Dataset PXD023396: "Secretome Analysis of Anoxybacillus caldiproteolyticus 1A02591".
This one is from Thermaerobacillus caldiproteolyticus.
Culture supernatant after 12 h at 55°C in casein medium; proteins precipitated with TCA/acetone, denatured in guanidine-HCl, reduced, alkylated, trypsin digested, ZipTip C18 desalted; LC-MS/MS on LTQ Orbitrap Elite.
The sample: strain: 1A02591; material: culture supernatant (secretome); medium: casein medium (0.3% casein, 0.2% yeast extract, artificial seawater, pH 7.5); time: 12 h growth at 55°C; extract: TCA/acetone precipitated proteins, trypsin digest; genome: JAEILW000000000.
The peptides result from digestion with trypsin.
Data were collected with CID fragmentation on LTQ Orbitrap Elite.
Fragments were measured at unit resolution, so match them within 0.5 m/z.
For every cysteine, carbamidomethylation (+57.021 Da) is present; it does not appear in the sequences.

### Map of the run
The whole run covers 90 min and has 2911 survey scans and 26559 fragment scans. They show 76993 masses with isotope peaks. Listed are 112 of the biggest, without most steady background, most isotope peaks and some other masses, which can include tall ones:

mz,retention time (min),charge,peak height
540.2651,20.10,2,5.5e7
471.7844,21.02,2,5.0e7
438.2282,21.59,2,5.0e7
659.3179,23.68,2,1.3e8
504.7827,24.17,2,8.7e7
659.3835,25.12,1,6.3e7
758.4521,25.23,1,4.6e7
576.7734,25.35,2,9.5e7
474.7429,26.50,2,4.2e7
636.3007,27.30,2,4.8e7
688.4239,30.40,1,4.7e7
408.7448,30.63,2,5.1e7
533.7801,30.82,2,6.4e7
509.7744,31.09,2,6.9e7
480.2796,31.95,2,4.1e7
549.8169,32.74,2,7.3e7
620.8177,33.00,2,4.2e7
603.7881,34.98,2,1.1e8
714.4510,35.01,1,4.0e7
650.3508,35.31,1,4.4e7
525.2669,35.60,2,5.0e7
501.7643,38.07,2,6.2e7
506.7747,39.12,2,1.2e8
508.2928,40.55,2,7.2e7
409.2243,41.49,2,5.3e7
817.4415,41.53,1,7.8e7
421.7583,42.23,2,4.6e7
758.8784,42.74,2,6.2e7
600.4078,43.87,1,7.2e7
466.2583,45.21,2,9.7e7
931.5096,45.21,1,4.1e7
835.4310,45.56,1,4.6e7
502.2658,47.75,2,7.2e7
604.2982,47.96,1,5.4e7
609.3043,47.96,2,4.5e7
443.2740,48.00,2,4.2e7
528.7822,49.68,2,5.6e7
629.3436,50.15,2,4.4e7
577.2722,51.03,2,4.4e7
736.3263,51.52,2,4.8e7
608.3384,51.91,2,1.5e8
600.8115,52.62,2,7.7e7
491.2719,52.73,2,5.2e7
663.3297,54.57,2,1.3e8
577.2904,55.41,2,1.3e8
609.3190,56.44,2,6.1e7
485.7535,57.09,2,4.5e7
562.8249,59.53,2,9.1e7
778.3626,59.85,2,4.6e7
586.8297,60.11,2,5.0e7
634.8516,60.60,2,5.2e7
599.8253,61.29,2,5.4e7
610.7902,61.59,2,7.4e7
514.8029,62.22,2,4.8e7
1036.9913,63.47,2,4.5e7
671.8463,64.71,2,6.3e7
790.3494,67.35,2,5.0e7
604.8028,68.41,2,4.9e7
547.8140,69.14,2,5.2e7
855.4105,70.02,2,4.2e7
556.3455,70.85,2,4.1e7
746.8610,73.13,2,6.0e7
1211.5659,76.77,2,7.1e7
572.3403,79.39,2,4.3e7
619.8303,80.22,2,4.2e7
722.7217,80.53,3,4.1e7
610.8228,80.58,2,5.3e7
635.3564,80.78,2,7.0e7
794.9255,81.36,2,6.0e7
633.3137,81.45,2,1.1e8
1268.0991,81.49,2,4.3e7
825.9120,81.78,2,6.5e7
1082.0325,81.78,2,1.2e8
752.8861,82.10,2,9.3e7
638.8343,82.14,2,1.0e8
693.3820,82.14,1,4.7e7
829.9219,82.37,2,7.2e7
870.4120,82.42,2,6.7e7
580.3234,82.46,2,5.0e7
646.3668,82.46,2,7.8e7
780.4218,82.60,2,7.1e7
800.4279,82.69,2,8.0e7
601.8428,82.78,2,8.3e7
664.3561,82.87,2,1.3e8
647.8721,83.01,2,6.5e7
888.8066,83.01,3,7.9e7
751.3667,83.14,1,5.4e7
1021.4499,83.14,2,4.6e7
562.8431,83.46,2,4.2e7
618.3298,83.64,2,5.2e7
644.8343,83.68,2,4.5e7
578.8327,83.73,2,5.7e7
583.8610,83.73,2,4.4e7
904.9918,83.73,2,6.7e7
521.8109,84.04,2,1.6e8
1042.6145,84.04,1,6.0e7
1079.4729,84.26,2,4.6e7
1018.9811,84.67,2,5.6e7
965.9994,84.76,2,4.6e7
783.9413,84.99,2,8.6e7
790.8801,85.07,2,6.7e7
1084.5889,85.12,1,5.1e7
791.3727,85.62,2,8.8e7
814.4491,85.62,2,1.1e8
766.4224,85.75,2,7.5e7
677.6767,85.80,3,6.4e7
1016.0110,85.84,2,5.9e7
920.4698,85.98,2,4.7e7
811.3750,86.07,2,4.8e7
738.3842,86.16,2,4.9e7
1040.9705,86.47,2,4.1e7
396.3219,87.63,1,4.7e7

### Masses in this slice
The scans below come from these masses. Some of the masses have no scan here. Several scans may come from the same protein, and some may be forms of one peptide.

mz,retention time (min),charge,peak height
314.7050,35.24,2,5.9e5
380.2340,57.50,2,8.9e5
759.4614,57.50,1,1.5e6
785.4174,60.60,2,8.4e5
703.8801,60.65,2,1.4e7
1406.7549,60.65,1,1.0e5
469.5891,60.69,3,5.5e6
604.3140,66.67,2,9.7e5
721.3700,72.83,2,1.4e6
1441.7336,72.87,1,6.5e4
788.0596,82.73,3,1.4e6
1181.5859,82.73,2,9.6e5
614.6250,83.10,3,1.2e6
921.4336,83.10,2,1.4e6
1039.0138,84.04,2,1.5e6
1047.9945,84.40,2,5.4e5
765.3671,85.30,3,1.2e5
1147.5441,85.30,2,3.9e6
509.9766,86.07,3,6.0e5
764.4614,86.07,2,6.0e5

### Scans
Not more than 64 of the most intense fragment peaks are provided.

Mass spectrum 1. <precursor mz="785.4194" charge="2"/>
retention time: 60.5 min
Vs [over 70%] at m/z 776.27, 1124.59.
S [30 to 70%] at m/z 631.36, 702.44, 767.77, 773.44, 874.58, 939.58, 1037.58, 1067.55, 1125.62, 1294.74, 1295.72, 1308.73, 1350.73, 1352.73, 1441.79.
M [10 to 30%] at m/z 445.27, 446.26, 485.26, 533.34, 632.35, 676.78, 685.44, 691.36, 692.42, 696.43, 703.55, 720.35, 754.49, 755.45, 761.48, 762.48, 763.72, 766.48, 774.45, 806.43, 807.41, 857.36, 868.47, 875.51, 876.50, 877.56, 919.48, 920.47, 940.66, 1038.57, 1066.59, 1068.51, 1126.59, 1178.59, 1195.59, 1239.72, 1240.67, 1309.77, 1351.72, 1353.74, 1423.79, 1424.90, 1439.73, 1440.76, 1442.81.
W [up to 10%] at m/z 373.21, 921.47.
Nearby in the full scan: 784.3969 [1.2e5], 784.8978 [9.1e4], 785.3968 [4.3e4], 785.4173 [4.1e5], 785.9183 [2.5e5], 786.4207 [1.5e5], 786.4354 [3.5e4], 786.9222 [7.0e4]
Call: KFGISYTAAGENIAK 0.99
Protein: Putative YkwD family protein (HNR31_002365, A0A7W0BZG6, Thermaerobacillus caldiproteolyticus)
Peak assignments: 445.27: y4; 446.26: b4; 533.34: b5; 631.36: y6; 632.35: y6 isotope; 685.44: y7-NH3; 696.43: b6; 702.44: y7; 703.55: y7 isotope; 773.44: y8; 774.45: y8 isotope; 776.27: precursor-H2O++; 868.47: b8; 874.58: y9; 875.51: y9 isotope; 939.58: b9; 940.66: b9 isotope; 1037.58: y10; 1038.57: y10 isotope; 1124.59: y11; 1239.72: b12; 1240.67: b12 isotope; 1294.74: y13; 1295.72: y13 isotope; 1352.73: b13; 1353.74: b13 isotope; 1423.79: b14; 1424.90: b14 isotope; 1441.79: y14; 1442.81: y14 isotope

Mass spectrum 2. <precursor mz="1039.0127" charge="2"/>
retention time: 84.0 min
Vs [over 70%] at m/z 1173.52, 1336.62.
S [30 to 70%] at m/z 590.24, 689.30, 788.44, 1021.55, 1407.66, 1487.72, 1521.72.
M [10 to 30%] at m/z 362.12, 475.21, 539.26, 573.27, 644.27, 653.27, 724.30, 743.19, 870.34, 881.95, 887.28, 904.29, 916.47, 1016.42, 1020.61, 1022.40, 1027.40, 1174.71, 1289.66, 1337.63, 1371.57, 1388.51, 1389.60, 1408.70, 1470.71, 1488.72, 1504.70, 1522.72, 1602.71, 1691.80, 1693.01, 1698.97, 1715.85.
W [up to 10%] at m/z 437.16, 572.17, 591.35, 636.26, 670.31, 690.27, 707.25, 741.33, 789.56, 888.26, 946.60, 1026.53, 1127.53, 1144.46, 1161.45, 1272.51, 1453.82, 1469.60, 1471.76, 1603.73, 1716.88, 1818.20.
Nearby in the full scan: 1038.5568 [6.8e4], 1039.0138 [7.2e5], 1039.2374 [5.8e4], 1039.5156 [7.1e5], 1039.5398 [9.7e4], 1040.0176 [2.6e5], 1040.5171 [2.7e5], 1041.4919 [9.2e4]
Call: ANEAGLNAYEQQVVDLTNK 0.99
Protein: Putative YkwD family protein (HNR31_002365, A0A7W0BZG6, Thermaerobacillus caldiproteolyticus)
Peak assignments: 362.12: y3; 475.21: y4; 539.26: b6-NH3; 572.17: y5-H2O; 573.27: y5-NH3; 590.24: y5; 591.35: y5 isotope; 653.27: b7-NH3; 670.31: b7; 689.30: y6; 690.27: y6 isotope; 724.30: b8-NH3; 741.33: b8; 788.44: y7; 789.56: y7 isotope; 881.95: y16++; 887.28: b9-NH3; 888.26: b9-NH3 isotope; 904.29: b9; 916.47: y8; 946.60: y17++; 1016.42: b10-NH3; 1026.53: y9-H2O; 1027.40: y9-NH3; 1144.46: b11-NH3; 1161.45: b11; 1173.52: y10; 1174.71: y10 isotope; 1272.51: b12-NH3; 1289.66: b12; 1336.62: y11; 1337.63: y11 isotope; 1371.57: b13-NH3; 1388.51: b13; 1407.66: y12; 1408.70: y12 isotope; 1469.60: b14-H2O; 1470.71: b14-NH3; 1471.76: b14-NH3 isotope; 1487.72: b14; 1488.72: b14 isotope; 1504.70: y13-NH3; 1521.72: y13; 1522.72: y13 isotope; 1602.71: b15; 1603.73: b15 isotope; 1691.80: y15; 1715.85: b16; 1716.88: b16 isotope

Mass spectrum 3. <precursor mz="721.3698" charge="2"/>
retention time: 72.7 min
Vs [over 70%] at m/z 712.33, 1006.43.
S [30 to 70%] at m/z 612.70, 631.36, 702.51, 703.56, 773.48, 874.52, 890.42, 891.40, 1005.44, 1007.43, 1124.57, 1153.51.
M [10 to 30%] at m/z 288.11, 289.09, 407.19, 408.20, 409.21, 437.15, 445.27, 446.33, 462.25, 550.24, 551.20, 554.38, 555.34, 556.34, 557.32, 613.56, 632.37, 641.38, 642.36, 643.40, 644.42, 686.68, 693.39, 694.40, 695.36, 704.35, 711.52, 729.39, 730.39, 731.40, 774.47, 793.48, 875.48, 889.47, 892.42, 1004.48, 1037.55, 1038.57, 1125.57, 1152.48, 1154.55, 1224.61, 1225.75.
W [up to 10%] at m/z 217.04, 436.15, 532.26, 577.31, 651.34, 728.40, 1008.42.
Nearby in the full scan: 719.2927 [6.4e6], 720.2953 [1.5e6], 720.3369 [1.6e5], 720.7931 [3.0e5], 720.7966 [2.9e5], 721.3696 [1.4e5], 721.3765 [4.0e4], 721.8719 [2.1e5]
Against scan 1, the neutral mass is about 128.10 Da lighter. Recurring here: scan 1's y4, y6, y7, y8, y9, y10 and y11. Shifted by that mass: that scan's b13 to 1224.61 (b12 here).
Call: FGISYTAAGENIAK 0.99
Protein: Putative YkwD family protein (HNR31_002365, A0A7W0BZG6, Thermaerobacillus caldiproteolyticus)
Peak assignments: 445.27: y4; 550.24: b5-H2O; 631.36: y6; 632.37: y6 isotope; 641.38: a6; 651.34: b6-H2O; 702.51: y7; 712.33: precursor-H2O++; 773.48: y8; 774.47: y8 isotope; 793.48: b8-H2O; 874.52: y9; 875.48: y9 isotope; 1037.55: y10; 1038.57: y10 isotope; 1124.57: y11; 1125.57: y11 isotope; 1224.61: b12; 1225.75: b12 isotope

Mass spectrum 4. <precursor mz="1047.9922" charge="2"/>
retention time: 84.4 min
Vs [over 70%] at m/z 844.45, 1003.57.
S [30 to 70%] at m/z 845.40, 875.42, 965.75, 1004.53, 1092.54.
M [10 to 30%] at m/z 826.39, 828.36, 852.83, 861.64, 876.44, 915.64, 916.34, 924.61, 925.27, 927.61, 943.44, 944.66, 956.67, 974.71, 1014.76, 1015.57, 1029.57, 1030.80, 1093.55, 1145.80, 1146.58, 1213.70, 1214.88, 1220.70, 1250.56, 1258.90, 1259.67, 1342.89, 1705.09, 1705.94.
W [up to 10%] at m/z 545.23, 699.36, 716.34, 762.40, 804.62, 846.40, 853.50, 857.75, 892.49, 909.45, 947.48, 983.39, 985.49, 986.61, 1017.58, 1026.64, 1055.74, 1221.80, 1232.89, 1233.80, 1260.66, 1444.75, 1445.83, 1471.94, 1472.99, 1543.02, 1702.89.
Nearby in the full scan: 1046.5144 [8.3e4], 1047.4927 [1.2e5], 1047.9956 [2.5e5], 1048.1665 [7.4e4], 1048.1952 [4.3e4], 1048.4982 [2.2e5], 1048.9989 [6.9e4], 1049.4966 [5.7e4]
Call: KAGVDMTTAQPIEEACQVF 0.99
Protein: Oligopeptidase F (HNR31_001708, A0A7V9Z6F6, Thermaerobacillus caldiproteolyticus)
Peak assignments: 804.62: b8; 875.42: b9; 876.44: b9 isotope; 965.75: b18++; 985.49: b10-H2O; 986.61: b10-NH3; 1003.57: b10; 1004.53: b10 isotope; 1092.54: y9; 1093.55: y9 isotope; 1213.70: b12; 1214.88: b12 isotope; 1220.70: y10; 1221.80: y10 isotope; 1342.89: b13; 1471.94: b14; 1472.99: b14 isotope; 1702.89: b16

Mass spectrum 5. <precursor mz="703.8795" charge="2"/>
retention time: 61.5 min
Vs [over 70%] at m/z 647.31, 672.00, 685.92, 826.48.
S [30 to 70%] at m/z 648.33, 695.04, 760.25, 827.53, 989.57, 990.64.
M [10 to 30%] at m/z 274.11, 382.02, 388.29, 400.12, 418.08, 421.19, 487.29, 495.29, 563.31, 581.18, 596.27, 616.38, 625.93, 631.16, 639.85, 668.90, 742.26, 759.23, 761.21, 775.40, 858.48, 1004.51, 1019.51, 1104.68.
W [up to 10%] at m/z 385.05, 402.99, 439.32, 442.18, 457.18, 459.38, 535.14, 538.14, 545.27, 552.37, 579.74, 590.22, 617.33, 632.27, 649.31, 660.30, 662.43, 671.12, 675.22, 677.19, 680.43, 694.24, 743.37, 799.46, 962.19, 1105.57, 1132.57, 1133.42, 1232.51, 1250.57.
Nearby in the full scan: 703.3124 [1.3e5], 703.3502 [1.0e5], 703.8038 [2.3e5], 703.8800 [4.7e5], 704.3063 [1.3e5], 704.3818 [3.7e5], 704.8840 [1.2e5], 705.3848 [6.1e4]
Call: AGSSDYPIEVLKK 0.99
Protein: Oligopeptidase F (HNR31_001708, A0A7V9Z6F6, Thermaerobacillus caldiproteolyticus)
Peak assignments: 388.29: y3; 400.12: b5-H2O; 418.08: b5; 487.29: y4; 495.29: y8++; 581.18: b6; 596.27: y10++; 616.38: y5; 639.85: y11++; 660.30: b7-H2O; 695.04: precursor-H2O++; 826.48: y7; 827.53: y7 isotope; 989.57: y8; 990.64: y8 isotope; 1019.51: b10; 1104.68: y9; 1105.57: y9 isotope; 1132.57: b11

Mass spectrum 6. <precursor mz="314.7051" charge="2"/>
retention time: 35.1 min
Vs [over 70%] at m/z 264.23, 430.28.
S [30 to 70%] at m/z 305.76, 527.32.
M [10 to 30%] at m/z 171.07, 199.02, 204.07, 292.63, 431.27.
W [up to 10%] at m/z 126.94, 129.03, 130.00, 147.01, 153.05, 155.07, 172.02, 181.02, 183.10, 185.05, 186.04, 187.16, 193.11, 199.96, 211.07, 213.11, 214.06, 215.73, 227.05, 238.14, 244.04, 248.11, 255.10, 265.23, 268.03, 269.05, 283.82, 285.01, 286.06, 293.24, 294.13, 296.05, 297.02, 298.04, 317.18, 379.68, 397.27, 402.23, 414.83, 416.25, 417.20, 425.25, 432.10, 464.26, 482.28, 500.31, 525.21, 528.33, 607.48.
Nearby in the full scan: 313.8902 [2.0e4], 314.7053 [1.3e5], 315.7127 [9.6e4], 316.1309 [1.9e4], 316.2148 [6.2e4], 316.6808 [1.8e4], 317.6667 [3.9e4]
Call: no confident match

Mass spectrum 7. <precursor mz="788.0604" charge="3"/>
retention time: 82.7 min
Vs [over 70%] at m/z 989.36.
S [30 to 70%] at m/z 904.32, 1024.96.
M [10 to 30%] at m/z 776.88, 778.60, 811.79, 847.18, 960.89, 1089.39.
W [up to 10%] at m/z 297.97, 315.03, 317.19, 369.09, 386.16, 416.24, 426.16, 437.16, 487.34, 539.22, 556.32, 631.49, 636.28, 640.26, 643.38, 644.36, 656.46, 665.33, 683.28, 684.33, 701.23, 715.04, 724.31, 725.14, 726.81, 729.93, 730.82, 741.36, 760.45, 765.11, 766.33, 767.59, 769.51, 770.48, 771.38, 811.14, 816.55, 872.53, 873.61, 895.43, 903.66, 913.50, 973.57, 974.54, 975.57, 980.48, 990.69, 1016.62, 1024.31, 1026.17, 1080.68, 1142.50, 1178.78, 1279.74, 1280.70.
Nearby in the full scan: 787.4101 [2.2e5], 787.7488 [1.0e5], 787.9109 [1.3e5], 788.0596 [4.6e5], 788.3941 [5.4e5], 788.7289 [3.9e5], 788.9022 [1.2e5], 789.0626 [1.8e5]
Relative to scan 2, the neutral mass is about 285.15 Da heavier. Shared peaks include that scan's b8. Shifted by that mass, divided by the ion's charge: that scan's y4 to 760.45 (y6 here), y6 to 974.54 (y8 here), y16++ to 1024.96 (y18++ here), y17++ to 1089.39 (y19++ here).
Call: ANEAGLNAYEQQVVDLTNKER 0.99
Protein: Putative YkwD family protein (HNR31_002365, A0A7W0BZG6, Thermaerobacillus caldiproteolyticus)
Peak assignments: 315.03: b3; 386.16: b4; 426.16: b5-NH3; 539.22: b6-NH3; 556.32: b6; 665.33: y11++; 724.31: b8-NH3; 725.14: b8-NH3 isotope; 729.93: y12++; 741.36: b8; 760.45: y6; 811.79: y13++; 847.18: y14++; 904.32: b9 or y15++; 960.89: y16++; 974.54: y8; 975.57: y8 isotope; 989.36: y17++; 1024.96: y18++; 1089.39: y19++

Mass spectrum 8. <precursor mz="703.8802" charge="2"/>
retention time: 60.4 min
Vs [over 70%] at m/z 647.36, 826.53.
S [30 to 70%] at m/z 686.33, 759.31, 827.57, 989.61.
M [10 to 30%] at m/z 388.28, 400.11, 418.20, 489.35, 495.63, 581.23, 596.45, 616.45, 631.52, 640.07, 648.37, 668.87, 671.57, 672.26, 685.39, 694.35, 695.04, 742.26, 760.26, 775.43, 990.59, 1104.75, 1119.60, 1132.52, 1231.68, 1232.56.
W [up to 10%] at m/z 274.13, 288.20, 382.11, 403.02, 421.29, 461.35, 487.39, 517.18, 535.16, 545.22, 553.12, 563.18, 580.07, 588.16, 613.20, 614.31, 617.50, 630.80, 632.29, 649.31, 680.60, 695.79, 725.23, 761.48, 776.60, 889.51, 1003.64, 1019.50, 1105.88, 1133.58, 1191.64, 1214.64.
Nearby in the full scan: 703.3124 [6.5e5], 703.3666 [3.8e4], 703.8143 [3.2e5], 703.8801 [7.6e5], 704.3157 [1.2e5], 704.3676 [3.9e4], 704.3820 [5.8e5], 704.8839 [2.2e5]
The same precursor as scan 5. Recurring here: that scan's y4, y5, y7, y8, y8++, y9, y10++ and y11++.
Call: AGSSDYPIEVLKK 0.99
Protein: Oligopeptidase F (HNR31_001708, A0A7V9Z6F6, Thermaerobacillus caldiproteolyticus)
Peak assignments: 388.28: y3; 400.11: b5-H2O; 418.20: b5; 487.39: y4; 495.63: y8++; 563.18: b6-H2O; 581.23: b6; 596.45: y10++; 616.45: y5; 617.50: y5 isotope; 640.07: y11++; 695.04: precursor-H2O++; 826.53: y7; 827.57: y7 isotope; 989.61: y8; 990.59: y8 isotope; 1019.50: b10; 1104.75: y9; 1105.88: y9 isotope; 1132.52: b11; 1133.58: b11 isotope; 1191.64: y10

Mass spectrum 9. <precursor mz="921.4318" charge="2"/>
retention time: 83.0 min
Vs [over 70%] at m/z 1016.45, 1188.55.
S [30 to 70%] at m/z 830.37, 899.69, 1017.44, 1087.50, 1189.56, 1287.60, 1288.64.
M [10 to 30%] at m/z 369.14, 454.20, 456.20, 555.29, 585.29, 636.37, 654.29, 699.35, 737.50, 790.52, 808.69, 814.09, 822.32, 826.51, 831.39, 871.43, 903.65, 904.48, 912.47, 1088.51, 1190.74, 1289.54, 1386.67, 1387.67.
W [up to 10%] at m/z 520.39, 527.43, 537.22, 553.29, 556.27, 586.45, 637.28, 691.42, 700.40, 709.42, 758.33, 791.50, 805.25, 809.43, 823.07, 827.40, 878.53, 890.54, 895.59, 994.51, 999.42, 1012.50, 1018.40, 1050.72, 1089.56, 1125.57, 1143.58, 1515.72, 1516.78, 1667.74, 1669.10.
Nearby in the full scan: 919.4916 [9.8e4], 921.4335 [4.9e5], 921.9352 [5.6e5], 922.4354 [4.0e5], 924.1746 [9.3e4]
Call: TPQEVVTAWMNSEGHR 0.99
Protein: Putative YkwD family protein (HNR31_002365, A0A7W0BZG6, Thermaerobacillus caldiproteolyticus)
Peak assignments: 369.14: y3; 456.20: b4; 537.22: b5-H2O; 555.29: b5; 556.27: b5 isotope; 585.29: y5; 586.45: y5 isotope; 636.37: b6-H2O; 654.29: b6; 699.35: y6; 700.40: y6 isotope; 737.50: b7-H2O; 758.33: y13++; 809.43: b8-NH3; 822.32: y14++; 826.51: b8; 830.37: y7; 831.39: y7 isotope; 912.47: precursor-H2O++; 994.51: b9-H2O; 999.42: y8-NH3; 1012.50: b9; 1016.45: y8; 1017.44: y8 isotope; 1087.50: y9; 1088.51: y9 isotope; 1125.57: b10-H2O; 1143.58: b10; 1188.55: y10; 1189.56: y10 isotope; 1287.60: y11; 1288.64: y11 isotope; 1386.67: y12; 1387.67: y12 isotope; 1515.72: y13; 1516.78: y13 isotope; 1667.74: b15

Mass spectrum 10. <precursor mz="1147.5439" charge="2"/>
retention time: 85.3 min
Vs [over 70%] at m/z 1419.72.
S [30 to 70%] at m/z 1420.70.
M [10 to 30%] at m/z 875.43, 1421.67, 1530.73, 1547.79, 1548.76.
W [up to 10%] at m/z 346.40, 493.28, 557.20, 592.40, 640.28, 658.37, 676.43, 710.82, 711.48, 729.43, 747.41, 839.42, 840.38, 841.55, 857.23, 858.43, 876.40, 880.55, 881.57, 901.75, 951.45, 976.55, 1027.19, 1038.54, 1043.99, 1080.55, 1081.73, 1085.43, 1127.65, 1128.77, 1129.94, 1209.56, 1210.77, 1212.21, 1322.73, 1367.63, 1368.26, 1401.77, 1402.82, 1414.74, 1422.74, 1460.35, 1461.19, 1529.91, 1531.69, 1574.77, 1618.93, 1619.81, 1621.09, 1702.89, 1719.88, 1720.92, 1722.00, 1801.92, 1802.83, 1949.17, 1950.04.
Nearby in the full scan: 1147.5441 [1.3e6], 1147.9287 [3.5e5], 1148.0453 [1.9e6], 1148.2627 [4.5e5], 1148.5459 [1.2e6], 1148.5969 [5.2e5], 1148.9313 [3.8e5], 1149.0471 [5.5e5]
Call: AGVDMTTAQPIEEACQVFAQK 0.99
Protein: Oligopeptidase F (HNR31_001708, A0A7V9Z6F6, Thermaerobacillus caldiproteolyticus)
Peak assignments: 493.28: y4; 557.20: b6-H2O; 592.40: y5; 658.37: b7-H2O; 676.43: b7; 729.43: b8-H2O; 747.41: b8; 875.43: b9; 876.40: b9 isotope; 880.55: y7; 881.57: y7 isotope; 951.45: y8; 1080.55: y9; 1081.73: y9 isotope; 1085.43: b11; 1209.56: y10; 1322.73: y11; 1401.77: y12-H2O; 1402.82: y12-H2O isotope; 1414.74: b14; 1419.72: y12; 1420.70: y12 isotope; 1529.91: y13-H2O; 1530.73: y13-NH3; 1531.69: y13-NH3 isotope; 1547.79: y13; 1548.76: y13 isotope; 1574.77: b15; 1618.93: y14; 1619.81: y14 isotope; 1719.88: y15; 1720.92: y15 isotope; 1801.92: b17

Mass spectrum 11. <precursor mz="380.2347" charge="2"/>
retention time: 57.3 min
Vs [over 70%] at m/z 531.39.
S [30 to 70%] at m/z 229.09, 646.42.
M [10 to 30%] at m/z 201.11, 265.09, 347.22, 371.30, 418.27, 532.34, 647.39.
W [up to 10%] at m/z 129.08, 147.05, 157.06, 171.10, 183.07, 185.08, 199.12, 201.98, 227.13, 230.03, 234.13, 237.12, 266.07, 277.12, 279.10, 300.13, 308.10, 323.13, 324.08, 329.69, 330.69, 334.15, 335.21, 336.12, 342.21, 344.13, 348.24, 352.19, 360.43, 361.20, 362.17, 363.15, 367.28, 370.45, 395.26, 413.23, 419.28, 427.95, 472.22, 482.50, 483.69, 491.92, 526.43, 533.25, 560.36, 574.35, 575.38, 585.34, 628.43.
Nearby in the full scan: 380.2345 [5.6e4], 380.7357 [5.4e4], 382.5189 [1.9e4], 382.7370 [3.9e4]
Call: IDLALSK 0.99
Protein: Putative YkwD family protein (HNR31_002365, A0A7W0BZG6, Thermaerobacillus caldiproteolyticus)
Peak assignments: 201.11: a2; 229.09: b2; 234.13: y2; 342.21: b3; 347.22: y3; 371.30: precursor-H2O++; 395.26: b4-H2O; 413.23: b4; 418.27: y4; 419.28: y4 isotope; 526.43: b5; 531.39: y5; 532.34: y5 isotope; 628.43: y6-H2O; 646.42: y6; 647.39: y6 isotope

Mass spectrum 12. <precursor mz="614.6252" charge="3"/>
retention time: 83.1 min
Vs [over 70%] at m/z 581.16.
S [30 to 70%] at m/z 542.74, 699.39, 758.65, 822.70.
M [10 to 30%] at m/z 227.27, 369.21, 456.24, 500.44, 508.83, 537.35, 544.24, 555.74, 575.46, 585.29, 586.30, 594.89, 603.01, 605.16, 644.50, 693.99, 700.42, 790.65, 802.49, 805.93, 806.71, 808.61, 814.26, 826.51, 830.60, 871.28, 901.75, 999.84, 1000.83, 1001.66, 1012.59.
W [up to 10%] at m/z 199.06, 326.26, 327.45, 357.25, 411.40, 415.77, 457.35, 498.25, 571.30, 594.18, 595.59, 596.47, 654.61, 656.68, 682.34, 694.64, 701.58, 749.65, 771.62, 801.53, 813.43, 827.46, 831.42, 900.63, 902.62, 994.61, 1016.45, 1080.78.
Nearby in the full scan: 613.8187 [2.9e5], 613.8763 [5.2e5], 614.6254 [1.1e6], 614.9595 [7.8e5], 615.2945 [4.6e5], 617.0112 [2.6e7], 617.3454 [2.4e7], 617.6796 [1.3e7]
The same neutral mass as scan 9, in a different charge state and at about the same time. Shared peaks include scan 9's b8, b9, y3, y5, y6, y8, y13++ and y14++.
Call: TPQEVVTAWMNSEGHR 0.99
Protein: Putative YkwD family protein (HNR31_002365, A0A7W0BZG6, Thermaerobacillus caldiproteolyticus)
Peak assignments: 199.06: b2; 369.21: y3; 415.77: y7++; 456.24: b4; 498.25: y4; 508.83: y8++; 537.35: b5-H2O; 544.24: y9++; 581.16: y15+++; 585.29: y5; 594.89: y10++; 644.50: y11++; 682.34: y6-NH3; 693.99: y12++; 699.39: y6; 700.42: y6 isotope; 758.65: y13++; 822.70: y14++; 826.51: b8; 827.46: b8 isotope; 871.28: y15++; 994.61: b9-H2O; 1012.59: b9; 1016.45: y8

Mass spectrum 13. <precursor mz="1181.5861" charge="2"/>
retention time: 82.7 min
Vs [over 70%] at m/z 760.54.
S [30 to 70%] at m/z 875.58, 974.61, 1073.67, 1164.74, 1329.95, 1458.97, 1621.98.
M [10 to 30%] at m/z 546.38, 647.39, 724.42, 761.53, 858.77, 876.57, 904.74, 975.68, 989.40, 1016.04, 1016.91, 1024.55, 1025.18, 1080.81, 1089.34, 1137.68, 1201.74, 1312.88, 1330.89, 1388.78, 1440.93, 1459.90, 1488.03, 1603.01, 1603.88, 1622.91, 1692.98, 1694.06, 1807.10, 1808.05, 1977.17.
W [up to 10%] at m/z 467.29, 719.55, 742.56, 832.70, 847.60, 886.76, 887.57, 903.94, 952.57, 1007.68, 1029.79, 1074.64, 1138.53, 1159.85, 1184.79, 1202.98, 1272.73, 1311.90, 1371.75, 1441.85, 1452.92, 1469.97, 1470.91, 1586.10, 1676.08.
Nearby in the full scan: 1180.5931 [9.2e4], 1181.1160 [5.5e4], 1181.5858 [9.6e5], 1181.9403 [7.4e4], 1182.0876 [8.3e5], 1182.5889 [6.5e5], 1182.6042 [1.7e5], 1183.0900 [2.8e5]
Same neutral mass as scan 7, in a different charge state and at about the same time. The peaks in common include that scan's y6, y8, y17++, y18++ and y19++.
Call: ANEAGLNAYEQQVVDLTNKER 0.99
Protein: Putative YkwD family protein (HNR31_002365, A0A7W0BZG6, Thermaerobacillus caldiproteolyticus)
Peak assignments: 546.38: y4; 647.39: y5; 724.42: b8-NH3; 742.56: y6-H2O; 760.54: y6; 761.53: y6 isotope; 875.58: y7; 887.57: b9-NH3; 974.61: y8; 975.68: y8 isotope; 989.40: y17++; 1024.55: y18++; 1073.67: y9; 1074.64: y9 isotope; 1089.34: y19++; 1184.79: y10-NH3; 1201.74: y10; 1272.73: b12-NH3; 1311.90: y11-H2O; 1312.88: y11-NH3; 1329.95: y11; 1330.89: y11 isotope; 1371.75: b13-NH3; 1388.78: b13; 1440.93: y12-H2O; 1458.97: y12; 1459.90: y12 isotope; 1621.98: y13; 1622.91: y13 isotope; 1692.98: y14; 1694.06: y14 isotope; 1807.10: y15; 1808.05: y15 isotope; 1977.17: y17

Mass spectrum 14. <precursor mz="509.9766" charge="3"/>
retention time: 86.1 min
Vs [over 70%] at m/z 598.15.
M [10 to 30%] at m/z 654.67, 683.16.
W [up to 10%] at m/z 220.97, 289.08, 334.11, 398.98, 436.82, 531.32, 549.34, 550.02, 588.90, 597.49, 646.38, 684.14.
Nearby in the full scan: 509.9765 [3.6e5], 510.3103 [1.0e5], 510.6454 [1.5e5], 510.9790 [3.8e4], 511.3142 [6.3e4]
Call: YGLPPLKIDLALSK 0.90
Protein: Putative YkwD family protein (HNR31_002365, A0A7W0BZG6, Thermaerobacillus caldiproteolyticus)
Peak assignments: 220.97: b2; 334.11: b3; 398.98: y11+++; 436.82: y12+++; 531.32: y5; 549.34: y10++; 598.15: y11++; 646.38: y6; 654.67: y12++; 683.16: y13++

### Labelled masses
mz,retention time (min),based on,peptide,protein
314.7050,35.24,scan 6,no label,-
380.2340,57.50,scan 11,IDLALSK,Putative YkwD family protein (A0A7W0BZG6)
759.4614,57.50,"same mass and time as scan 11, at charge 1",IDLALSK,Putative YkwD family protein (A0A7W0BZG6)
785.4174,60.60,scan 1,KFGISYTAAGENIAK,Putative YkwD family protein (A0A7W0BZG6)
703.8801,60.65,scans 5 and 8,AGSSDYPIEVLKK,Oligopeptidase F (A0A7V9Z6F6)
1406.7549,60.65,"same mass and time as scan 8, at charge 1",AGSSDYPIEVLKK,Oligopeptidase F (A0A7V9Z6F6)
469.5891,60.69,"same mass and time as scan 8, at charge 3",AGSSDYPIEVLKK,Oligopeptidase F (A0A7V9Z6F6)
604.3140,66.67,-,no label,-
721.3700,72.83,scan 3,FGISYTAAGENIAK,Putative YkwD family protein (A0A7W0BZG6)
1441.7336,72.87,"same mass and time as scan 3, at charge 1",FGISYTAAGENIAK,Putative YkwD family protein (A0A7W0BZG6)
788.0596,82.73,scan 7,ANEAGLNAYEQQVVDLTNKER,Putative YkwD family protein (A0A7W0BZG6)
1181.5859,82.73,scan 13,ANEAGLNAYEQQVVDLTNKER,Putative YkwD family protein (A0A7W0BZG6)
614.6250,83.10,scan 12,TPQEVVTAWMNSEGHR,Putative YkwD family protein (A0A7W0BZG6)
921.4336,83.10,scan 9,TPQEVVTAWMNSEGHR,Putative YkwD family protein (A0A7W0BZG6)
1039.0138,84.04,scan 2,ANEAGLNAYEQQVVDLTNK,Putative YkwD family protein (A0A7W0BZG6)
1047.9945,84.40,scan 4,KAGVDMTTAQPIEEACQVF,Oligopeptidase F (A0A7V9Z6F6)
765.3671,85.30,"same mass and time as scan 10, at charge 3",AGVDMTTAQPIEEACQVFAQK,Oligopeptidase F (A0A7V9Z6F6)
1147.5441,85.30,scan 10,AGVDMTTAQPIEEACQVFAQK,Oligopeptidase F (A0A7V9Z6F6)
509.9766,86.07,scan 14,YGLPPLKIDLALSK,Putative YkwD family protein (A0A7W0BZG6)
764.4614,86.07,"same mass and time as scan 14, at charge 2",YGLPPLKIDLALSK,Putative YkwD family protein (A0A7W0BZG6)

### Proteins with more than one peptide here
- Scans 1, 2, 3, 7, 9, 11, 12, 13 and 14: 7 peptides of Putative YkwD family protein (HNR31_002365, A0A7W0BZG6, Thermaerobacillus caldiproteolyticus). These scans cover residues 112-132, 135-148, 179-193 and 197-212 of its 241 residues.
- Scans 4, 5, 8 and 10: 3 peptides of Oligopeptidase F (HNR31_001708, A0A7V9Z6F6, Thermaerobacillus caldiproteolyticus). These scans cover residues 562-595 of its 605 residues.